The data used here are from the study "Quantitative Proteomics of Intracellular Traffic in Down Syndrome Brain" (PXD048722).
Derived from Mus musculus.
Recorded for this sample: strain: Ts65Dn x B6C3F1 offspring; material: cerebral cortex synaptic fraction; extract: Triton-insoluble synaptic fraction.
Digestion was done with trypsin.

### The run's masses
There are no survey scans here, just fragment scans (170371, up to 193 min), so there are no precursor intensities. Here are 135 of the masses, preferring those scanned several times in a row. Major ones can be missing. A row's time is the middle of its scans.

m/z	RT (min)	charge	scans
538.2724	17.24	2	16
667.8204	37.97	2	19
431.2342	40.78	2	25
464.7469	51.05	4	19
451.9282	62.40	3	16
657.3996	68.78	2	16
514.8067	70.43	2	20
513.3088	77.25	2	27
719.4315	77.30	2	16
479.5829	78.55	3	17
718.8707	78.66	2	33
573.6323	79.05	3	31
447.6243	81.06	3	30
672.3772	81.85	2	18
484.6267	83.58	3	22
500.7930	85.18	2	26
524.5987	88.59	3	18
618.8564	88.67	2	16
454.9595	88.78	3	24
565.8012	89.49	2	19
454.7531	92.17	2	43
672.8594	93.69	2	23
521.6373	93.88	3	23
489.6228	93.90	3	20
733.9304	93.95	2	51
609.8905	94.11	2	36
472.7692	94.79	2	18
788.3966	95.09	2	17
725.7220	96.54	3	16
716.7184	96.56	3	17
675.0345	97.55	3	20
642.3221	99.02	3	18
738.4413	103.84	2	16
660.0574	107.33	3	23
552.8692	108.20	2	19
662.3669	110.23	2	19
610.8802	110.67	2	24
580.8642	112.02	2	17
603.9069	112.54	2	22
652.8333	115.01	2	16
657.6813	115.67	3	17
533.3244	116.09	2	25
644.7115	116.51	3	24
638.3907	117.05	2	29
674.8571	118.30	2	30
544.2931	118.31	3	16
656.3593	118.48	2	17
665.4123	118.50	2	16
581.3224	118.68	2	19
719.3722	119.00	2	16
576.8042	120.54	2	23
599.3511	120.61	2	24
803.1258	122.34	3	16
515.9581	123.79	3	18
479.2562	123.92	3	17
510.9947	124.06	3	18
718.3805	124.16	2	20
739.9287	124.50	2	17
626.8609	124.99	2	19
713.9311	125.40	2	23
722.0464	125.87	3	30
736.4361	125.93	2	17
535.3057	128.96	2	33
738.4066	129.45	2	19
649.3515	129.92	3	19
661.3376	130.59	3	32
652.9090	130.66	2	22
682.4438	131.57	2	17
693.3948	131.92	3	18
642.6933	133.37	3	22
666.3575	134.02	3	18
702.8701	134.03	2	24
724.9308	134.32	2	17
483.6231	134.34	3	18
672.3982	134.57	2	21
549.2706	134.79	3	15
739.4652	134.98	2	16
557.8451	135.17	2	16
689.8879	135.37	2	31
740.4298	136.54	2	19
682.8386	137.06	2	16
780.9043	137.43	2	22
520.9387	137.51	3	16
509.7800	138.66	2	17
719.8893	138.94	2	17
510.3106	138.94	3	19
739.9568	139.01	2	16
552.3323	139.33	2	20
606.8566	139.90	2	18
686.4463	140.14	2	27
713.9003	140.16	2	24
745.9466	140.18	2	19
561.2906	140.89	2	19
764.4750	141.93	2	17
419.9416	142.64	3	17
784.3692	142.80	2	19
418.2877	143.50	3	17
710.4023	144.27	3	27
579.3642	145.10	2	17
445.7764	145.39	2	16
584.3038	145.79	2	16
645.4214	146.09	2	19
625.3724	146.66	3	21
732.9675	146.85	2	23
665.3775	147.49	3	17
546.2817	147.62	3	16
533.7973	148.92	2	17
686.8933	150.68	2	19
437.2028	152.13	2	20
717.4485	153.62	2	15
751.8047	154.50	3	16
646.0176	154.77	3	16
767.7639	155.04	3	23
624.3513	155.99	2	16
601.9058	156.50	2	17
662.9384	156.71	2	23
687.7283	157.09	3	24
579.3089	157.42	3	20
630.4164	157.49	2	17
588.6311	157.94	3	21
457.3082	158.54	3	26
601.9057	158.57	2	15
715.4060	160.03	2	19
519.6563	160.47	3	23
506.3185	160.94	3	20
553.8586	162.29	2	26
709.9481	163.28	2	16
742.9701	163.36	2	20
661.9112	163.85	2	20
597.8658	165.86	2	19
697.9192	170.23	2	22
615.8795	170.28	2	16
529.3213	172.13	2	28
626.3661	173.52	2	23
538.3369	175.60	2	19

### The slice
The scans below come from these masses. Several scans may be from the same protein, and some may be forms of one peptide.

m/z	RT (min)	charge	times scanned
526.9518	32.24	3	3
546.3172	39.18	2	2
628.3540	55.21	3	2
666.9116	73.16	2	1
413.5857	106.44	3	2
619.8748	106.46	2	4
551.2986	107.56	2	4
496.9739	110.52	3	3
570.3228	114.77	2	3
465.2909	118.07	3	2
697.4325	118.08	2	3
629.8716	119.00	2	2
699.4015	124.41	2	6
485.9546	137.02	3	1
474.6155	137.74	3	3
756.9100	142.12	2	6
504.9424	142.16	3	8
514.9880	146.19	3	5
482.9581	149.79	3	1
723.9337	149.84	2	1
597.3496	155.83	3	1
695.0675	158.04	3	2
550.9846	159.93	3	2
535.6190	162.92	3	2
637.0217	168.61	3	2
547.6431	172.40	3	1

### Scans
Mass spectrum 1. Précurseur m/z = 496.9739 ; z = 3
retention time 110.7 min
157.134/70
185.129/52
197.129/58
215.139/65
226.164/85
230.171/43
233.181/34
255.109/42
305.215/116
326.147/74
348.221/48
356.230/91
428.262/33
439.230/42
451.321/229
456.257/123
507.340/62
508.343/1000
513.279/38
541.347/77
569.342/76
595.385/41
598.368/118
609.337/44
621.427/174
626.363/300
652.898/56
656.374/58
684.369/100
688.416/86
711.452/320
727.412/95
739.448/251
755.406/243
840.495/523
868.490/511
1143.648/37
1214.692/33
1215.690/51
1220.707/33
Fragment ions: 451.321 y1 +K(tmtpro), 226.164 y1^2, 508.343 y2 +G, 621.427 y3 +L, 595.385 y8^2, 652.898 y9^2 +D, 688.416 y10^2 +A, 185.129 b2 +IA, 456.257 b4 +DR, 569.342 b5 +L, 626.363 b6 +G, 739.448 b7 +L, 868.490 b8 +E, 439.230 b4-NH3, 609.337 b6-NH3, 157.134 a2, 428.262 a4, 541.347 a5, 598.368 a6, 711.452 a7, 840.495 a8, 305.215 tag ion
Peptide call: IADRLGLELGK(tmtpro) (very strong, 99%)
Protein: Ribose-phosphate pyrophosphokinase 1 (Prps1, Q9D7G0)

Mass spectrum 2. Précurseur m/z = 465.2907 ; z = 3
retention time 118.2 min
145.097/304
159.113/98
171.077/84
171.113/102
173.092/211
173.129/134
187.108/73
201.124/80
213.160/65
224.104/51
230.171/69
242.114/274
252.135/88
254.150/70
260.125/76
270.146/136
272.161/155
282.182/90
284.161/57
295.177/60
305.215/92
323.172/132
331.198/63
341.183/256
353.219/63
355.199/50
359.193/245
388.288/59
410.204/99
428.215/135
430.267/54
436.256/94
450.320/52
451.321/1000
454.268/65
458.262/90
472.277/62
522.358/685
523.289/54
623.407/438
Fragment ions: 451.321 y1 +K(tmtpro), 522.358 y2 +A, 623.407 y3 +T, 187.108 b2 +VS, 359.193 b4 +TA, 458.262 b5 +V, 270.146 b3-H2O, 341.183 b4-H2O, 159.113 a2, 331.198 a4, 430.267 a5, 145.097 internal TA-CO, 171.113 internal AV, 173.092 internal TA, 173.129 internal LS-CO, 201.124 internal LS, 213.160 internal VL, 242.114 internal STA-H2O, 254.150 internal TAV-H2O, 260.125 internal STA, 272.161 internal TAV, 305.215 tag ion
Peptide call: VSTAVLSITAK(tmtpro) (very strong, 99%)
Protein: 26S proteasome non-ATPase regulatory subunit 1 (Psmd1, Q3TXS7)

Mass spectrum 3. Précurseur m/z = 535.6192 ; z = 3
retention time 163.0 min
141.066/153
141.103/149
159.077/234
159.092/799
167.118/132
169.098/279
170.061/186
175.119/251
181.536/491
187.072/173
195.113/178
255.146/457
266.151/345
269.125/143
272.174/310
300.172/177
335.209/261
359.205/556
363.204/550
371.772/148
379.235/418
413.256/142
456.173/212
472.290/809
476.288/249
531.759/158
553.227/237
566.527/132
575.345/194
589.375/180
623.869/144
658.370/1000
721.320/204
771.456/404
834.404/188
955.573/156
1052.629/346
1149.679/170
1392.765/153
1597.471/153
Fragment ions: 175.119 y1 +R, 272.174 y2 +P, 359.205 y3 +S, 472.290 y4 +L, 658.370 y5 +W, 771.456 y6 +L, 955.573 y8 +AI, 1052.629 y9 +P, 1149.679 y10 +P, 575.345 y10^2, 623.869 y11^2 +P, 187.072 b2 +AD, 456.173 b5 +GDP, 553.227 b6 +P, 721.320 b8 +PA, 834.404 b9 +I, 255.146 y2-NH3, 159.077 a2, 141.103 internal PA-CO, 167.118 internal PP-CO, 169.098 internal PA, 195.113 internal PP, 266.151 internal PPA, 300.172 internal LW, 363.204 internal PPPA, 379.235 internal PPAI, 413.256 internal ILW, 476.288 internal PPPAI, 589.375 internal PPPAIL, 159.092 imm W
Peptide call: ADGDPPPAILWLSPR (very strong, 99%)
Protein: Leucine-rich repeat and immunoglobulin-like domain-containing nogo receptor-interacting protein 1 (Lingo1, Q9D1T0)

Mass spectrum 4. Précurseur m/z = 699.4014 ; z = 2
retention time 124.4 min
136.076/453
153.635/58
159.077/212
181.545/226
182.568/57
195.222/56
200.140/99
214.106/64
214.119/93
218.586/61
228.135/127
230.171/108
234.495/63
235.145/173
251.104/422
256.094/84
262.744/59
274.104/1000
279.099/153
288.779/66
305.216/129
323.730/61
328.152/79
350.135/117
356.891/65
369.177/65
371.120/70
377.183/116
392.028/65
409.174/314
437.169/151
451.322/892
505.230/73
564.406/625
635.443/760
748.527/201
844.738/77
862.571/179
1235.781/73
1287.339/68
Fragment ions: 451.322 y1 +K(tmtpro), 564.406 y2 +L, 635.443 y3 +A, 748.527 y4 +L, 862.571 y5 +N, 159.077 b2 +SA, 274.104 b3 +D, 437.169 b4 +Y, 256.094 b3-H2O, 409.174 a4, 200.140 internal NL-CO, 214.119 internal VN, 228.135 internal NL, 251.104 internal DY-CO, 279.099 internal DY, 350.135 internal ADY, 377.183 internal YVN, 136.076 imm Y, 305.216 tag ion
Peptide call: SADYVNLALK(tmtpro) (very strong, 99%)
Protein: Neurexin-3 (Nrxn3, Q6P9K9) (or a close relative)

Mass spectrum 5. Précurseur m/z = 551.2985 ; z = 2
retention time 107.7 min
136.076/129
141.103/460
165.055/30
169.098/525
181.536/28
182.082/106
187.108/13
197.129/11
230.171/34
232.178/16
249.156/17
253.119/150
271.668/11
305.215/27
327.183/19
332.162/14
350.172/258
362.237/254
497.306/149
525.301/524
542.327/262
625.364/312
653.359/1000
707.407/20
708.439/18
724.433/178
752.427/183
Fragment ions: 182.082 y1 +Y, 253.119 y2 +A, 350.172 y3 +P, 362.237 b1 +(tmtpro)-G, 525.301 b2 +Y, 653.359 b3 +Q, 752.427 b4 +V, 332.162 y3-H2O, 497.306 a2, 625.364 a3, 724.433 a4, 141.103 internal PA-CO, 169.098 internal PA, 197.129 internal VP, 136.076 imm Y, 305.215 tag ion
Peptide call: (tmtpro)-GYQVPAY (very strong, 99%)
Protein: Synaptogyrin-3 (Syngr3, Q8R191)

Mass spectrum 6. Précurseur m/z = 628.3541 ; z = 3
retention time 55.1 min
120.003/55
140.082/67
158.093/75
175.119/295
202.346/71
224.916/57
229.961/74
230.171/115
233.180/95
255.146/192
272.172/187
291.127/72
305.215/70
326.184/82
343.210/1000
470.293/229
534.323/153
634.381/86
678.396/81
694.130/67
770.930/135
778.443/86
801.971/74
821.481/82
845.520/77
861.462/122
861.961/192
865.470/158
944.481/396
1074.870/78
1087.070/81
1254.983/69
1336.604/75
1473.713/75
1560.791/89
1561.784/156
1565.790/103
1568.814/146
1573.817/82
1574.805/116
Fragment ions: 175.119 y1 +R, 272.172 y2 +P, 343.210 y3 +A, 944.481 y10, 470.293 b3^2 +(tmtpro)-K(tmtpro)SD, 534.323 b5^2 +AG, 634.381 b7^2 +IS, 770.930 b10^2 +SAD, 158.093 y1-NH3, 255.146 y2-NH3, 326.184 y3-NH3, 305.215 tag ion
Peptide call: (tmtpro)-K(tmtpro)SDAGISSADAPR (very strong, 99%)
Protein: Leucine-rich repeat and immunoglobulin-like domain-containing nogo receptor-interacting protein 1 (Lingo1, Q9D1T0)

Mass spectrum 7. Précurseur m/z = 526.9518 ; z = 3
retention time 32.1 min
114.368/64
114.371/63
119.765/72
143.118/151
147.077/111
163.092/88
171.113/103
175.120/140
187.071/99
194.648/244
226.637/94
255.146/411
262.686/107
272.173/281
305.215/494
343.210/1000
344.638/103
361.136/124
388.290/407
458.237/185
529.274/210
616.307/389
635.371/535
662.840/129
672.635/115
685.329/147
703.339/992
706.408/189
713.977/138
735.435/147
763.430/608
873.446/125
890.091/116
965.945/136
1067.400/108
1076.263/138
Against scan 6, the neutral mass is about 304.21 Da lighter. Recurring here: that scan's y1, y2 and y3.
Fragment ions: 175.120 y1 +R, 272.173 y2 +P, 343.210 y3 +A, 458.237 y4 +D, 529.274 y5 +A, 616.307 y6 +S, 703.339 y7 +S, 873.446 y9 +GI, 635.371 b3 +K(tmtpro)SD, 706.408 b4 +A, 763.430 b5 +G, 255.146 y2-NH3, 685.329 y7-H2O, 735.435 a5, 143.118 internal GI-CO, 171.113 internal GI, 187.071 internal DA, 361.136 internal SSAD, 305.215 tag ion
Peptide call: K(tmtpro)SDAGISSADAPR (strong, 95%); (tmtpro)-KSDAGISSADAPR (very weak, 5%)
Localization is not certain.
Protein: Leucine-rich repeat and immunoglobulin-like domain-containing nogo receptor-interacting protein 1 (Lingo1, Q9D1T0)

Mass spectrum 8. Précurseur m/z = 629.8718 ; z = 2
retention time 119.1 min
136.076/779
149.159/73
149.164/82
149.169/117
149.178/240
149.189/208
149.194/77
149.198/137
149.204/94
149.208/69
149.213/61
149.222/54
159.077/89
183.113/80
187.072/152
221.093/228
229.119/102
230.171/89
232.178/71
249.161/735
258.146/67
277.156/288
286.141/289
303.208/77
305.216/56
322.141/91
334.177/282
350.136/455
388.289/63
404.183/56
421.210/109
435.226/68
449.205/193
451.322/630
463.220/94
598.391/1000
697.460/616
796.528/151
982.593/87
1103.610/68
Fragment ions: 451.322 y1 +K(tmtpro), 598.391 y2 +F, 697.460 y3 +V, 796.528 y4 +V, 982.593 y6 +GE, 277.156 b2 +IY, 334.177 b3 +G, 463.220 b4 +E, 249.161 a2, 435.226 a4, 159.077 internal GE-CO, 187.072 internal GE, 221.093 internal YG, 229.119 internal EV, 286.141 internal GEV, 350.136 internal YGE, 449.205 internal YGEV, 136.076 imm Y, 305.216 tag ion
Peptide call: IYGEVVFK(tmtpro) (very strong, 99%)
Protein: Neurexin-3 (Nrxn3, Q6P9K9)

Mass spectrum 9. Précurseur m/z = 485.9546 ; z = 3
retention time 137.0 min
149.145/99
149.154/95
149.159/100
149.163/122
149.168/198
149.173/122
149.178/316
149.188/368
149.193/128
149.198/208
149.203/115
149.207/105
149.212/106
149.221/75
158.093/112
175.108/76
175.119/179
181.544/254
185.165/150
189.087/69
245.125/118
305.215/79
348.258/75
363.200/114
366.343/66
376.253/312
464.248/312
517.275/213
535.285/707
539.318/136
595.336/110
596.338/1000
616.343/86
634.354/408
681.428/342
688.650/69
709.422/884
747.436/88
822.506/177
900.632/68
Fragment ions: 175.119 y1 +R, 363.200 y3 +TS, 464.248 y4 +T, 535.285 y5 +A, 634.354 y6 +V, 747.436 y7 +L, 376.253 b1 +(tmtpro)-A, 539.318 b2 +Y, 596.338 b3 +G, 709.422 b4 +L, 822.506 b5 +L, 158.093 y1-NH3, 245.125 y2-NH3, 517.275 y5-H2O, 616.343 y6-H2O, 348.258 a1, 681.428 a4, 189.087 internal TS, 305.215 tag ion
Peptide call: (tmtpro)-AYGLLVATTSR (very strong, 99%)
Protein: Neurexin-3 (Nrxn3, Q6P9K9)

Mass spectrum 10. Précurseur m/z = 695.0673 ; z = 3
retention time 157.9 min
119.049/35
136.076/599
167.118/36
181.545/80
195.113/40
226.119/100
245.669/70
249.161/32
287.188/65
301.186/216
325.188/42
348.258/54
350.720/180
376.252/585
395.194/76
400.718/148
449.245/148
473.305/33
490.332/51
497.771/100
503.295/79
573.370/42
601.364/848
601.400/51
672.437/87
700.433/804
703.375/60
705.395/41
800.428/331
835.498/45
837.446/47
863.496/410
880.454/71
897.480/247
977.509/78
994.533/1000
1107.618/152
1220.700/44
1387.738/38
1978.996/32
Fragment ions: 503.295 y4, 703.375 y6 +AE, 800.428 y7 +P, 400.718 y7^2, 897.480 y8 +P, 449.245 y8^2, 994.533 y9 +P, 497.771 y9^2, 1107.618 y10 +L, 1220.700 y11 +I, 376.252 b1 +(tmtpro)-A, 473.305 b2 +P, 601.364 b3 +Q, 700.433 b4 +V, 863.496 b5 +Y, 880.454 y8-NH3, 977.509 y9-NH3, 348.258 a1, 573.370 a3, 672.437 a4, 835.498 a5, 167.118 internal PP-CO, 195.113 internal PP, 226.119 internal PQ, 325.188 internal PQV, 395.194 internal PPAE, 136.076 imm Y
Peptide call: (tmtpro)-APQVYILPPPAEQLSR (very strong, 99%)
Protein: Immunoglobulin heavy constant gamma 2B (Ighg2b, P01867)

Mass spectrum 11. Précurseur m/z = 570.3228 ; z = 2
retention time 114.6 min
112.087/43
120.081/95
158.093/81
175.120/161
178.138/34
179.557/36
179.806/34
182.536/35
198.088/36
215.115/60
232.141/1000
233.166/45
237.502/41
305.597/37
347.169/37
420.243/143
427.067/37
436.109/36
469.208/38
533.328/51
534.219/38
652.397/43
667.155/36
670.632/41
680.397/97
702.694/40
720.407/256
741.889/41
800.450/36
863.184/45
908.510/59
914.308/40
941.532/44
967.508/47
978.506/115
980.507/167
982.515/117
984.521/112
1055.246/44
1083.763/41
Fragment ions: 175.120 y1 +R, 232.141 y2 +G, 347.169 y3 +D, 720.407 y6 +LFI, 420.243 b1 +(tmtpro)-D, 533.328 b2 +L, 680.397 b3 +F, 908.510 b5 +ID, 158.093 y1-NH3, 215.115 y2-NH3, 652.397 a3, 112.087 imm R-NH3, 120.081 imm F
Peptide call: (tmtpro)-DLFIDGR (very strong, 99%)
Protein: Neurexin-3 (Nrxn3, Q6P9K9) (or a close relative)

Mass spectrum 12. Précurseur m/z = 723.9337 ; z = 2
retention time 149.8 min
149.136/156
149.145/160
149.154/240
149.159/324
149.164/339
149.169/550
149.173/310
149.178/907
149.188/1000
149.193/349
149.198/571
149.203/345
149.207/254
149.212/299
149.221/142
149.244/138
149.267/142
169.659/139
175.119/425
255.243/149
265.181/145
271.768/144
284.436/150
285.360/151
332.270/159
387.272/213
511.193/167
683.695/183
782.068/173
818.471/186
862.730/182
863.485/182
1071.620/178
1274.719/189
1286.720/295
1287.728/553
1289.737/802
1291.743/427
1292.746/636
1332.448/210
Fragment ions: 175.119 y1 +R, 387.272 y3 +VL, 1071.620 y10, 818.471 b6
Peptide call: (tmtpro)-AGSQGLLEVLR (strong, 90%)
Protein: Zinc transporter ZIP12 (Slc39a12, Q5FWH7)

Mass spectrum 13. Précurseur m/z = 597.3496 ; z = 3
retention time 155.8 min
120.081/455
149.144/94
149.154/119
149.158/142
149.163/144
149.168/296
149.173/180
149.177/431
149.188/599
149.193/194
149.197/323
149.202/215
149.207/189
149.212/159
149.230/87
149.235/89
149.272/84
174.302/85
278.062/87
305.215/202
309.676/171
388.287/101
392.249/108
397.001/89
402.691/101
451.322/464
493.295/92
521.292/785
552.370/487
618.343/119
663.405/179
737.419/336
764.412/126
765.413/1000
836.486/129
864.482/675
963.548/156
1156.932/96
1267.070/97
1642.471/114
Fragment ions: 451.322 y1 +K(tmtpro), 552.370 y2 +T, 392.249 b1 +(tmtpro)-S, 521.292 b2 +E, 618.343 b3 +P, 765.413 b4 +F, 864.482 b5 +V, 963.548 b6 +V, 663.405 y3-NH3, 493.295 a2, 737.419 a4, 836.486 a5, 120.081 imm F, 305.215 tag ion
Peptide call: (tmtpro)-SEPFVVFQTK(tmtpro) (very strong, 99%)
Protein: Transmembrane protein 132E (Tmem132e, Q6IEE6)

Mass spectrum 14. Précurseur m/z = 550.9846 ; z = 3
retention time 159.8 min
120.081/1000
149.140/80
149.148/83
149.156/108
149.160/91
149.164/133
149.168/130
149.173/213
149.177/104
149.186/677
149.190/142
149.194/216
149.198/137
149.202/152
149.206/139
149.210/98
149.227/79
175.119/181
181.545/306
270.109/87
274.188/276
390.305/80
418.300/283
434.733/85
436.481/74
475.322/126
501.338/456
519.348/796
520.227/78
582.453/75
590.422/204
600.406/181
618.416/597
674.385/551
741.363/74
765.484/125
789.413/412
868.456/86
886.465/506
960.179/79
Fragment ions: 175.119 y1 +R, 274.188 y2 +V, 674.385 y6, 789.413 y7 +D, 886.465 y8 +P, 418.300 b1 +(tmtpro)-L, 519.348 b2 +T, 618.416 b3 +V, 765.484 b4 +F, 868.456 y8-H2O, 434.733 y8-H2O^2, 501.338 b2-H2O, 600.406 b3-H2O, 390.305 a1, 590.422 a3, 270.109 internal PDG, 120.081 imm F
Peptide call: (tmtpro)-LTVFPDGTLEVR (very strong, 99%)
Protein: Leucine-rich repeat and immunoglobulin-like domain-containing nogo receptor-interacting protein 1 (Lingo1, Q9D1T0)

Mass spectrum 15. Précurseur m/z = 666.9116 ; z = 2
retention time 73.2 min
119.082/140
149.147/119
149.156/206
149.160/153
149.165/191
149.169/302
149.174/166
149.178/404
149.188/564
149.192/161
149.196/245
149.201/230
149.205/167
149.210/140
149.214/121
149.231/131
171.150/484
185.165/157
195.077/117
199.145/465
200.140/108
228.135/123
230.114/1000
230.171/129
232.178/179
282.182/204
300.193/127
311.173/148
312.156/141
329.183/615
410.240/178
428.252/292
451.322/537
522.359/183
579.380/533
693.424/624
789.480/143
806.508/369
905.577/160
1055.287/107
Fragment ions: 451.322 y1 +K(tmtpro), 522.359 y2 +A, 579.380 y3 +G, 693.424 y4 +N, 806.508 y5 +I, 905.577 y6 +V, 199.145 b2 +VV, 300.193 b3 +T, 428.252 b4 +Q, 789.480 y5-NH3, 282.182 b3-H2O, 410.240 b4-H2O, 171.150 a2, 200.140 internal QV-CO, 228.135 internal QV, 230.114 internal TQ, 311.173 internal VTQ-H2O, 329.183 internal VTQ
Peptide call: VVTQVINGAK(tmtpro) (very strong, 99%)
Protein: Neurexin-3 (Nrxn3, Q6P9K9)

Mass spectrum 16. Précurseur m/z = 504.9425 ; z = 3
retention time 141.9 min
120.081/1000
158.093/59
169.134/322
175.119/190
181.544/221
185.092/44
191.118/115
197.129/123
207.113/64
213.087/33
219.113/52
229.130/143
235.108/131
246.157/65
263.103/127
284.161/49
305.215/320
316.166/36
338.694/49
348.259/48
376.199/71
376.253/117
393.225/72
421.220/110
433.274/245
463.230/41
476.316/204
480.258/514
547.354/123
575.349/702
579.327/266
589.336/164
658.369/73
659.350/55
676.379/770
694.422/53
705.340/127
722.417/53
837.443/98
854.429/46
Fragment ions: 175.119 y1 +R, 246.157 y2 +A, 393.225 y3 +F, 480.258 y4 +S, 579.327 y5 +V, 676.379 y6 +P, 338.694 y6^2, 376.253 b1 +(tmtpro)-A, 433.274 b2 +G, 575.349 b4 +AA, 722.417 b5 +F, 837.443 b6 +D, 158.093 y1-NH3, 229.130 y2-NH3, 376.199 y3-NH3, 463.230 y4-NH3, 658.369 y6-H2O, 659.350 y6-NH3, 348.259 a1, 476.316 a3, 547.354 a4, 694.422 a5, 169.134 internal PV-CO, 185.092 internal DP-CO, 191.118 internal AF-CO, 197.129 internal PV, 207.113 internal SF-CO, 213.087 internal DP, 219.113 internal AF, 235.108 internal SF, 263.103 internal FD, 284.161 internal PVS, 120.081 imm F, 305.215 tag ion
Peptide call: (tmtpro)-AGAAFDPVSFAR (very strong, 99%)
Protein: Synaptogyrin-3 (Syngr3, Q8R191)

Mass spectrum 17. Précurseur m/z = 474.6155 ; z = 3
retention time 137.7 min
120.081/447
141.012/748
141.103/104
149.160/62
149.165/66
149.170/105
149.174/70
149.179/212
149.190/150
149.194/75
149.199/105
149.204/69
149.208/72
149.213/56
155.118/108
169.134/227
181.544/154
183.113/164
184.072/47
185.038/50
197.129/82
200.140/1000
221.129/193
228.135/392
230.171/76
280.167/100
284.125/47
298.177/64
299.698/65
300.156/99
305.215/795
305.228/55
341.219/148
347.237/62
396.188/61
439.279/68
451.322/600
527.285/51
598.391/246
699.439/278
Fragment ions: 451.322 y1 +K(tmtpro), 598.391 y2 +F, 299.698 y2^2, 699.439 y3 +T, 228.135 b2 +NI, 341.219 b3 +I, 527.285 b5 +AD, 439.279 y5-H2O^2, 200.140 a2, 169.134 internal PV-CO, 197.129 internal PV, 280.167 internal PVT-H2O, 284.125 internal ADP, 298.177 internal PVT, 300.156 internal IAD, 120.081 imm F, 305.215 tag ion
Peptide call: NIIADPVTFK(tmtpro) (very strong, 99%)
Protein: Neurexin-3 (Nrxn3, Q6P9K9) (or a close relative)

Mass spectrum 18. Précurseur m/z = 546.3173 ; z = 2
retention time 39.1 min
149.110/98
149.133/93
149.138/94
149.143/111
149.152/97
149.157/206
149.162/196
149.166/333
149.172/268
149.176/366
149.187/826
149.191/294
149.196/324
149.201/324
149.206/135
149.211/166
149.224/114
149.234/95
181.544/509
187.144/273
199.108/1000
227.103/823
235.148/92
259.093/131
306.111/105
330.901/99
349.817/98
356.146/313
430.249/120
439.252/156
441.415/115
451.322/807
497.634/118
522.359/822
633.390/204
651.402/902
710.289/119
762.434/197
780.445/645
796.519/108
Fragment ions: no ion series assigned
Peptide call: no peptide assigned

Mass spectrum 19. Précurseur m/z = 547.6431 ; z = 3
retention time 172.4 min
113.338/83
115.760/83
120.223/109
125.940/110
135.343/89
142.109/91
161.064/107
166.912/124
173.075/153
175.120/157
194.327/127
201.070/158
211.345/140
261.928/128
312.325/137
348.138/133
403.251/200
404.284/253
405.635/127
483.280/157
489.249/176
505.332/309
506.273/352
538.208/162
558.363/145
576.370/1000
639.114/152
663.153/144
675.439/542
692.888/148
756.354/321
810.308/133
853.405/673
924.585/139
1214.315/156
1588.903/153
Fragment ions: 175.120 y1 +R, 506.273 y4 +PYA, 756.354 y6 +CF, 853.405 y7 +P, 404.284 b1 +(tmtpro)-V, 505.332 b2 +T, 576.370 b3 +A, 675.439 b4 +V, 489.249 y4-NH3, 558.363 b3-H2O, 173.075 internal PC-CO, 201.070 internal PC, 348.138 internal PCF
Peptide call: (tmtpro)-VTAVIPCFPYAR (very strong, 99%)
Protein: Ribose-phosphate pyrophosphokinase 1 (Prps1, Q9D7G0) (or a close relative)

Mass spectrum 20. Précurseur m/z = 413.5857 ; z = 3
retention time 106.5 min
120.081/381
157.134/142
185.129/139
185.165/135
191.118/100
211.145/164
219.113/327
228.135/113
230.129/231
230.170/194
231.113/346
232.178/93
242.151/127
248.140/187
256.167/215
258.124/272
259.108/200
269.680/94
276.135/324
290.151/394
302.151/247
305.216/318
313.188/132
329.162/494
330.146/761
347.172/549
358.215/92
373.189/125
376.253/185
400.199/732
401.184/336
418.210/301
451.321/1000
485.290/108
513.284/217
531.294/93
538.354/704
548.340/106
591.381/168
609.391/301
Fragment ions: 451.321 y1 +K(tmtpro), 538.354 y2 +S, 269.680 y2^2, 609.391 y3 +A, 276.135 b2 +QF, 347.172 b3 +A, 418.210 b4 +A, 531.294 b5 +L, 591.381 y3-H2O, 258.124 b2-H2O, 259.108 b2-NH3, 329.162 b3-H2O, 330.146 b3-NH3, 400.199 b4-H2O, 401.184 b4-NH3, 513.284 b5-H2O, 248.140 a2, 157.134 internal AL-CO, 185.129 internal AL, 191.118 internal FA-CO, 219.113 internal FA, 256.167 internal AAL, 290.151 internal FAA, 120.081 imm F, 305.216 tag ion
Peptide call: QFAALVASK(tmtpro) (very strong, 99%)
Protein: 26S proteasome non-ATPase regulatory subunit 1 (Psmd1, Q3TXS7)

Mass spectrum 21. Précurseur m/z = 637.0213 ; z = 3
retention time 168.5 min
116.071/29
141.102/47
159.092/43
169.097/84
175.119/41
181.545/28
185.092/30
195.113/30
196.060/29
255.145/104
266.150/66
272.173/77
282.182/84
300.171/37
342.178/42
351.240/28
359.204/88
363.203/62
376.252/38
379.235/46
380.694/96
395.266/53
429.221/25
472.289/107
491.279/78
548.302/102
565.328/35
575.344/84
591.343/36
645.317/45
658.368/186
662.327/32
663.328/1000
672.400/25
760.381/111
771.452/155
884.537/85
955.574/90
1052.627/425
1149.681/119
Relative to scan 3, this peptide measures about 304.21 Da heavier. Shared peaks include that scan's y3, y4, y5, y6, y8, y9, y10 and y10^2. Moved by the same mass: that scan's b2 to 491.279, b5 to 760.381.
Fragment ions: 175.119 y1 +R, 272.173 y2 +P, 359.204 y3 +S, 472.289 y4 +L, 658.368 y5 +W, 771.452 y6 +L, 884.537 y7 +I, 955.574 y8 +A, 1052.627 y9 +P, 1149.681 y10 +P, 575.344 y10^2, 376.252 b1 +(tmtpro)-A, 491.279 b2 +D, 548.302 b3 +G, 663.328 b4 +D, 760.381 b5 +P, 255.145 y2-NH3, 342.178 y3-NH3, 645.317 b4-H2O, 141.102 internal PA-CO, 169.097 internal PA, 185.092 internal SP, 195.113 internal PP, 266.150 internal PPA, 282.182 internal PAI, 300.171 internal LW, 363.203 internal PPPA, 379.235 internal PPAI, 395.266 internal PAIL, 159.092 imm W
Peptide call: (tmtpro)-ADGDPPPAILWLSPR (very strong, 99%)
Protein: Leucine-rich repeat and immunoglobulin-like domain-containing nogo receptor-interacting protein 1 (Lingo1, Q9D1T0)

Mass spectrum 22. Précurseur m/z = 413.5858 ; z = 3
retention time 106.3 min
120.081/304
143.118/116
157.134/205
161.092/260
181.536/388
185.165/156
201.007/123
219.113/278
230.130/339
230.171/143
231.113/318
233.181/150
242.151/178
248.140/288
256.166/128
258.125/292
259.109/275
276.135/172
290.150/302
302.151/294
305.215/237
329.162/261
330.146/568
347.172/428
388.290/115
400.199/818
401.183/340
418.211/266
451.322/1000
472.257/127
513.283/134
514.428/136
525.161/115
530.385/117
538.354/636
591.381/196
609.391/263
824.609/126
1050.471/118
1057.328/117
The same precursor as scan 20 and at about the same time. Recurring here: that scan's b2, b3, b4, y1, y2 and y3.
Fragment ions: 451.322 y1 +K(tmtpro), 538.354 y2 +S, 609.391 y3 +A, 276.135 b2 +QF, 347.172 b3 +A, 418.211 b4 +A, 591.381 y3-H2O, 258.125 b2-H2O, 259.109 b2-NH3, 329.162 b3-H2O, 330.146 b3-NH3, 400.199 b4-H2O, 401.183 b4-NH3, 513.283 b5-H2O, 248.140 a2, 219.113 internal FA, 256.166 internal AAL, 290.150 internal FAA, 120.081 imm F, 305.215 tag ion
Peptide call: QFAALVASK(tmtpro) (very strong, 99%)
Protein: 26S proteasome non-ATPase regulatory subunit 1 (Psmd1, Q3TXS7)

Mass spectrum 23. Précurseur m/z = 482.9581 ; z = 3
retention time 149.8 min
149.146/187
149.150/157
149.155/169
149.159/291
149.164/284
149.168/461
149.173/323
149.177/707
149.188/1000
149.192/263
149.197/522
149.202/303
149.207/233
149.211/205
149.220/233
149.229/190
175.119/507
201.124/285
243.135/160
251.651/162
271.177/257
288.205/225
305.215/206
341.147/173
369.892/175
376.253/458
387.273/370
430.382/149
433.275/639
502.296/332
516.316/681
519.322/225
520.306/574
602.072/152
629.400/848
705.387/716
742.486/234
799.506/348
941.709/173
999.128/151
Fragment ions: 175.119 y1 +R, 288.205 y2 +L, 387.273 y3 +V, 516.316 y4 +E, 629.400 y5 +L, 742.486 y6 +L, 799.506 y7 +G, 376.253 b1 +(tmtpro)-A, 433.275 b2 +G, 520.306 b3 +S, 705.387 b5 +QG, 271.177 y2-NH3, 502.296 b3-H2O, 243.135 internal LE, 305.215 tag ion
Peptide call: (tmtpro)-AGSQGLLEVLR (very strong, 99%)
Protein: Zinc transporter ZIP12 (Slc39a12, Q5FWH7)

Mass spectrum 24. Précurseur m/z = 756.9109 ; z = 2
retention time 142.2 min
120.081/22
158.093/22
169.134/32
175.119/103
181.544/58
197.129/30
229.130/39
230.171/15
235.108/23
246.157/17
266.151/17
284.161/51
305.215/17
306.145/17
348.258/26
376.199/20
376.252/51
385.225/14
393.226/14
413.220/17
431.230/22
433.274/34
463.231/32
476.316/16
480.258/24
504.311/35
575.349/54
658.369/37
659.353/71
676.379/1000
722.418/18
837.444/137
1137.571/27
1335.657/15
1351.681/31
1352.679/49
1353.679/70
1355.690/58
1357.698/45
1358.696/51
Same neutral mass as scan 16, at another charge and at about the same time. Recurring here: that scan's b4, b5, b6, y1, y2, y3, y4 and y6.
Fragment ions: 175.119 y1 +R, 246.157 y2 +A, 393.226 y3 +F, 480.258 y4 +S, 676.379 y6 +PV, 1137.571 y11, 376.252 b1 +(tmtpro)-A, 433.274 b2 +G, 504.311 b3 +A, 575.349 b4 +A, 722.418 b5 +F, 837.444 b6 +D, 158.093 y1-NH3, 229.130 y2-NH3, 376.199 y3-NH3, 463.231 y4-NH3, 658.369 y6-H2O, 659.353 y6-NH3, 348.258 a1, 476.316 a3, 169.134 internal PV-CO, 197.129 internal PV, 235.108 internal SF, 266.151 internal PVS-H2O, 284.161 internal PVS, 306.145 internal SFA, 431.230 internal PVSF, 120.081 imm F, 305.215 tag ion
Peptide call: (tmtpro)-AGAAFDPVSFAR (very strong, 99%)
Protein: Synaptogyrin-3 (Syngr3, Q8R191)

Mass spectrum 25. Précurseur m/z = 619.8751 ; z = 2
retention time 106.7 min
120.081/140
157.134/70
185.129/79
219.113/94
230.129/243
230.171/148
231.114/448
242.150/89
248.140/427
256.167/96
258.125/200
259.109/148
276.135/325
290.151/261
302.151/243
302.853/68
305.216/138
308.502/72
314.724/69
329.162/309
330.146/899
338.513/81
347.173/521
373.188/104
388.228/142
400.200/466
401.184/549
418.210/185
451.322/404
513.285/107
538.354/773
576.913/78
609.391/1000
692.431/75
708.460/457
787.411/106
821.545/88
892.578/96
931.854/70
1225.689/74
The same neutral mass as scan 22, in a different charge state and at about the same time. Shared peaks include that scan's b2, b3, b4, y1, y2 and y3.
Fragment ions: 451.322 y1 +K(tmtpro), 538.354 y2 +S, 609.391 y3 +A, 708.460 y4 +V, 821.545 y5 +L, 892.578 y6 +A, 276.135 b2 +QF, 347.173 b3 +A, 418.210 b4 +A, 258.125 b2-H2O, 259.109 b2-NH3, 329.162 b3-H2O, 330.146 b3-NH3, 400.200 b4-H2O, 401.184 b4-NH3, 513.285 b5-H2O, 248.140 a2, 157.134 internal AL-CO, 185.129 internal AL, 219.113 internal FA, 256.167 internal AAL, 290.151 internal FAA, 120.081 imm F, 305.216 tag ion
Peptide call: QFAALVASK(tmtpro) (very strong, 99%)
Protein: 26S proteasome non-ATPase regulatory subunit 1 (Psmd1, Q3TXS7)

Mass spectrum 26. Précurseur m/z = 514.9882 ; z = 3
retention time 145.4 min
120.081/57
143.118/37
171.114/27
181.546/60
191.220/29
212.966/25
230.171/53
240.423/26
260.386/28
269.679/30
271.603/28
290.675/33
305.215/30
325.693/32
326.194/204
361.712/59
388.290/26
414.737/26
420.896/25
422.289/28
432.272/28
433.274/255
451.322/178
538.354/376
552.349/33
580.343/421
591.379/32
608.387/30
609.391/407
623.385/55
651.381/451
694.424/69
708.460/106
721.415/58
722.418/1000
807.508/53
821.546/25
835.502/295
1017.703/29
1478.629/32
Compared with scan 25, the neutral mass is about 304.21 Da heavier. Shared peaks include that scan's y1, y2, y3, y4 and y5. Moved by the same mass: that scan's b2 to 580.343, b3 to 651.381, b4 to 722.418.
Fragment ions: 451.322 y1 +K(tmtpro), 538.354 y2 +S, 269.679 y2^2, 609.391 y3 +A, 708.460 y4 +V, 821.546 y5 +L, 433.274 b1 +(tmtpro)-Q, 580.343 b2 +F, 651.381 b3 +A, 722.418 b4 +A, 835.502 b5 +L, 591.379 y3-H2O, 552.349 a2, 623.385 a3, 694.424 a4, 807.508 a5, 143.118 internal VA-CO, 171.114 internal VA, 120.081 imm F, 305.215 tag ion
Peptide call: (tmtpro)-QFAALVASK(tmtpro) (very strong, 99%)
Protein: 26S proteasome non-ATPase regulatory subunit 1 (Psmd1, Q3TXS7)

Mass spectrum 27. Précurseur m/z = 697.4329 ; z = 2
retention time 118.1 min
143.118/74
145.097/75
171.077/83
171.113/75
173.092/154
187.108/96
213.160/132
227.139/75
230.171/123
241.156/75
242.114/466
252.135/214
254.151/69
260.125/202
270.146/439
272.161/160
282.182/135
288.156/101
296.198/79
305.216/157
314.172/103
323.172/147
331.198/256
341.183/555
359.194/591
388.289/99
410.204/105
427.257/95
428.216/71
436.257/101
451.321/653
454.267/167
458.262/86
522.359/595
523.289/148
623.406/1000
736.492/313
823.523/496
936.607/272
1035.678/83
Same neutral mass as scan 2, in a different charge state and at about the same time. Shared peaks include that scan's b2, b4, b5, y1, y2 and y3.
Fragment ions: 451.321 y1 +K(tmtpro), 522.359 y2 +A, 623.406 y3 +T, 736.492 y4 +I, 823.523 y5 +S, 936.607 y6 +L, 1035.678 y7 +V, 187.108 b2 +VS, 288.156 b3 +T, 359.194 b4 +A, 458.262 b5 +V, 270.146 b3-H2O, 341.183 b4-H2O, 331.198 a4, 143.118 internal AV-CO, 145.097 internal TA-CO, 171.113 internal AV, 173.092 internal TA, 213.160 internal VL, 242.114 internal STA-H2O, 254.151 internal TAV-H2O, 260.125 internal STA, 272.161 internal TAV, 305.216 tag ion
Peptide call: VSTAVLSITAK(tmtpro) (very strong, 99%)
Protein: 26S proteasome non-ATPase regulatory subunit 1 (Psmd1, Q3TXS7)

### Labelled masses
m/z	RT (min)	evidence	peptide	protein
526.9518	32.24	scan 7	K(tmtpro)SDAGISSADAPR (site uncertain)	Lingo1
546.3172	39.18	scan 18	unknown	-
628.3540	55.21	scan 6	(tmtpro)-K(tmtpro)SDAGISSADAPR	Lingo1
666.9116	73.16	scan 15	VVTQVINGAK(tmtpro)	Nrxn3
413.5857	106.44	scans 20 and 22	QFAALVASK(tmtpro)	Psmd1
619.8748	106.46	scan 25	QFAALVASK(tmtpro)	Psmd1
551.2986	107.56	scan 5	(tmtpro)-GYQVPAY	Syngr3
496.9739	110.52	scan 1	IADRLGLELGK(tmtpro)	Prps1
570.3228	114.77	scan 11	(tmtpro)-DLFIDGR	Nrxn3 (or a close relative)
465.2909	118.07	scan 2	VSTAVLSITAK(tmtpro)	Psmd1
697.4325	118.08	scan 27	VSTAVLSITAK(tmtpro)	Psmd1
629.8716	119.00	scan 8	IYGEVVFK(tmtpro)	Nrxn3
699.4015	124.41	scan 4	SADYVNLALK(tmtpro)	Nrxn3 (or a close relative)
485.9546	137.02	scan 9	(tmtpro)-AYGLLVATTSR	Nrxn3
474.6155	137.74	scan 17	NIIADPVTFK(tmtpro)	Nrxn3 (or a close relative)
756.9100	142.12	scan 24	(tmtpro)-AGAAFDPVSFAR	Syngr3
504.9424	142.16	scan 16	(tmtpro)-AGAAFDPVSFAR	Syngr3
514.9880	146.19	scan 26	(tmtpro)-QFAALVASK(tmtpro)	Psmd1
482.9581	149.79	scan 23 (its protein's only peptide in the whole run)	(tmtpro)-AGSQGLLEVLR	Slc39a12 (rests on one peptide)
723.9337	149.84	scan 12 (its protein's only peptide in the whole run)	(tmtpro)-AGSQGLLEVLR	Slc39a12 (rests on one peptide)
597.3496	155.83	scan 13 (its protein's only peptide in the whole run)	(tmtpro)-SEPFVVFQTK(tmtpro)	Tmem132e (rests on one peptide)
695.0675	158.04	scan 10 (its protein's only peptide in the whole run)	(tmtpro)-APQVYILPPPAEQLSR	Ighg2b (rests on one peptide)
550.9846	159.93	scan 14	(tmtpro)-LTVFPDGTLEVR	Lingo1
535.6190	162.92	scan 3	ADGDPPPAILWLSPR	Lingo1
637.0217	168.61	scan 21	(tmtpro)-ADGDPPPAILWLSPR	Lingo1
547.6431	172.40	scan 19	(tmtpro)-VTAVIPCFPYAR	Prps1 (or a close relative)

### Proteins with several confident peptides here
- Scans 1 and 19: 2 peptides of Ribose-phosphate pyrophosphokinase 1 (Prps1, Q9D7G0). These scans cover residues 19-29 and 85-96 of its 318 residues. 1 of the peptides could also come from a close relative.
- Scans 2, 20, 22, 25, 26 and 27: 2 peptides of 26S proteasome non-ATPase regulatory subunit 1 (Psmd1, Q3TXS7). These scans cover residues 58-66 and 828-838 of its 953 residues.
- Scans 3, 6, 7, 14 and 21: 3 peptides of Leucine-rich repeat and immunoglobulin-like domain-containing nogo receptor-interacting protein 1 (Lingo1, Q9D1T0). These scans cover residues 442-456, 468-479 and 595-607 of its 614 residues.
- Scans 4, 8, 9, 11, 15 and 17: 6 peptides of Neurexin-3 (Nrxn3, Q6P9K9). These scans cover residues 302-311, 432-439, 613-619, 718-728, 867-876 and 975-984 of its 1571 residues. 3 of the peptides could also come from a close relative.
- Scans 5, 16 and 24: 2 peptides of Synaptogyrin-3 (Syngr3, Q8R191). These scans cover residues 11-22 and 223-229 of its 229 residues.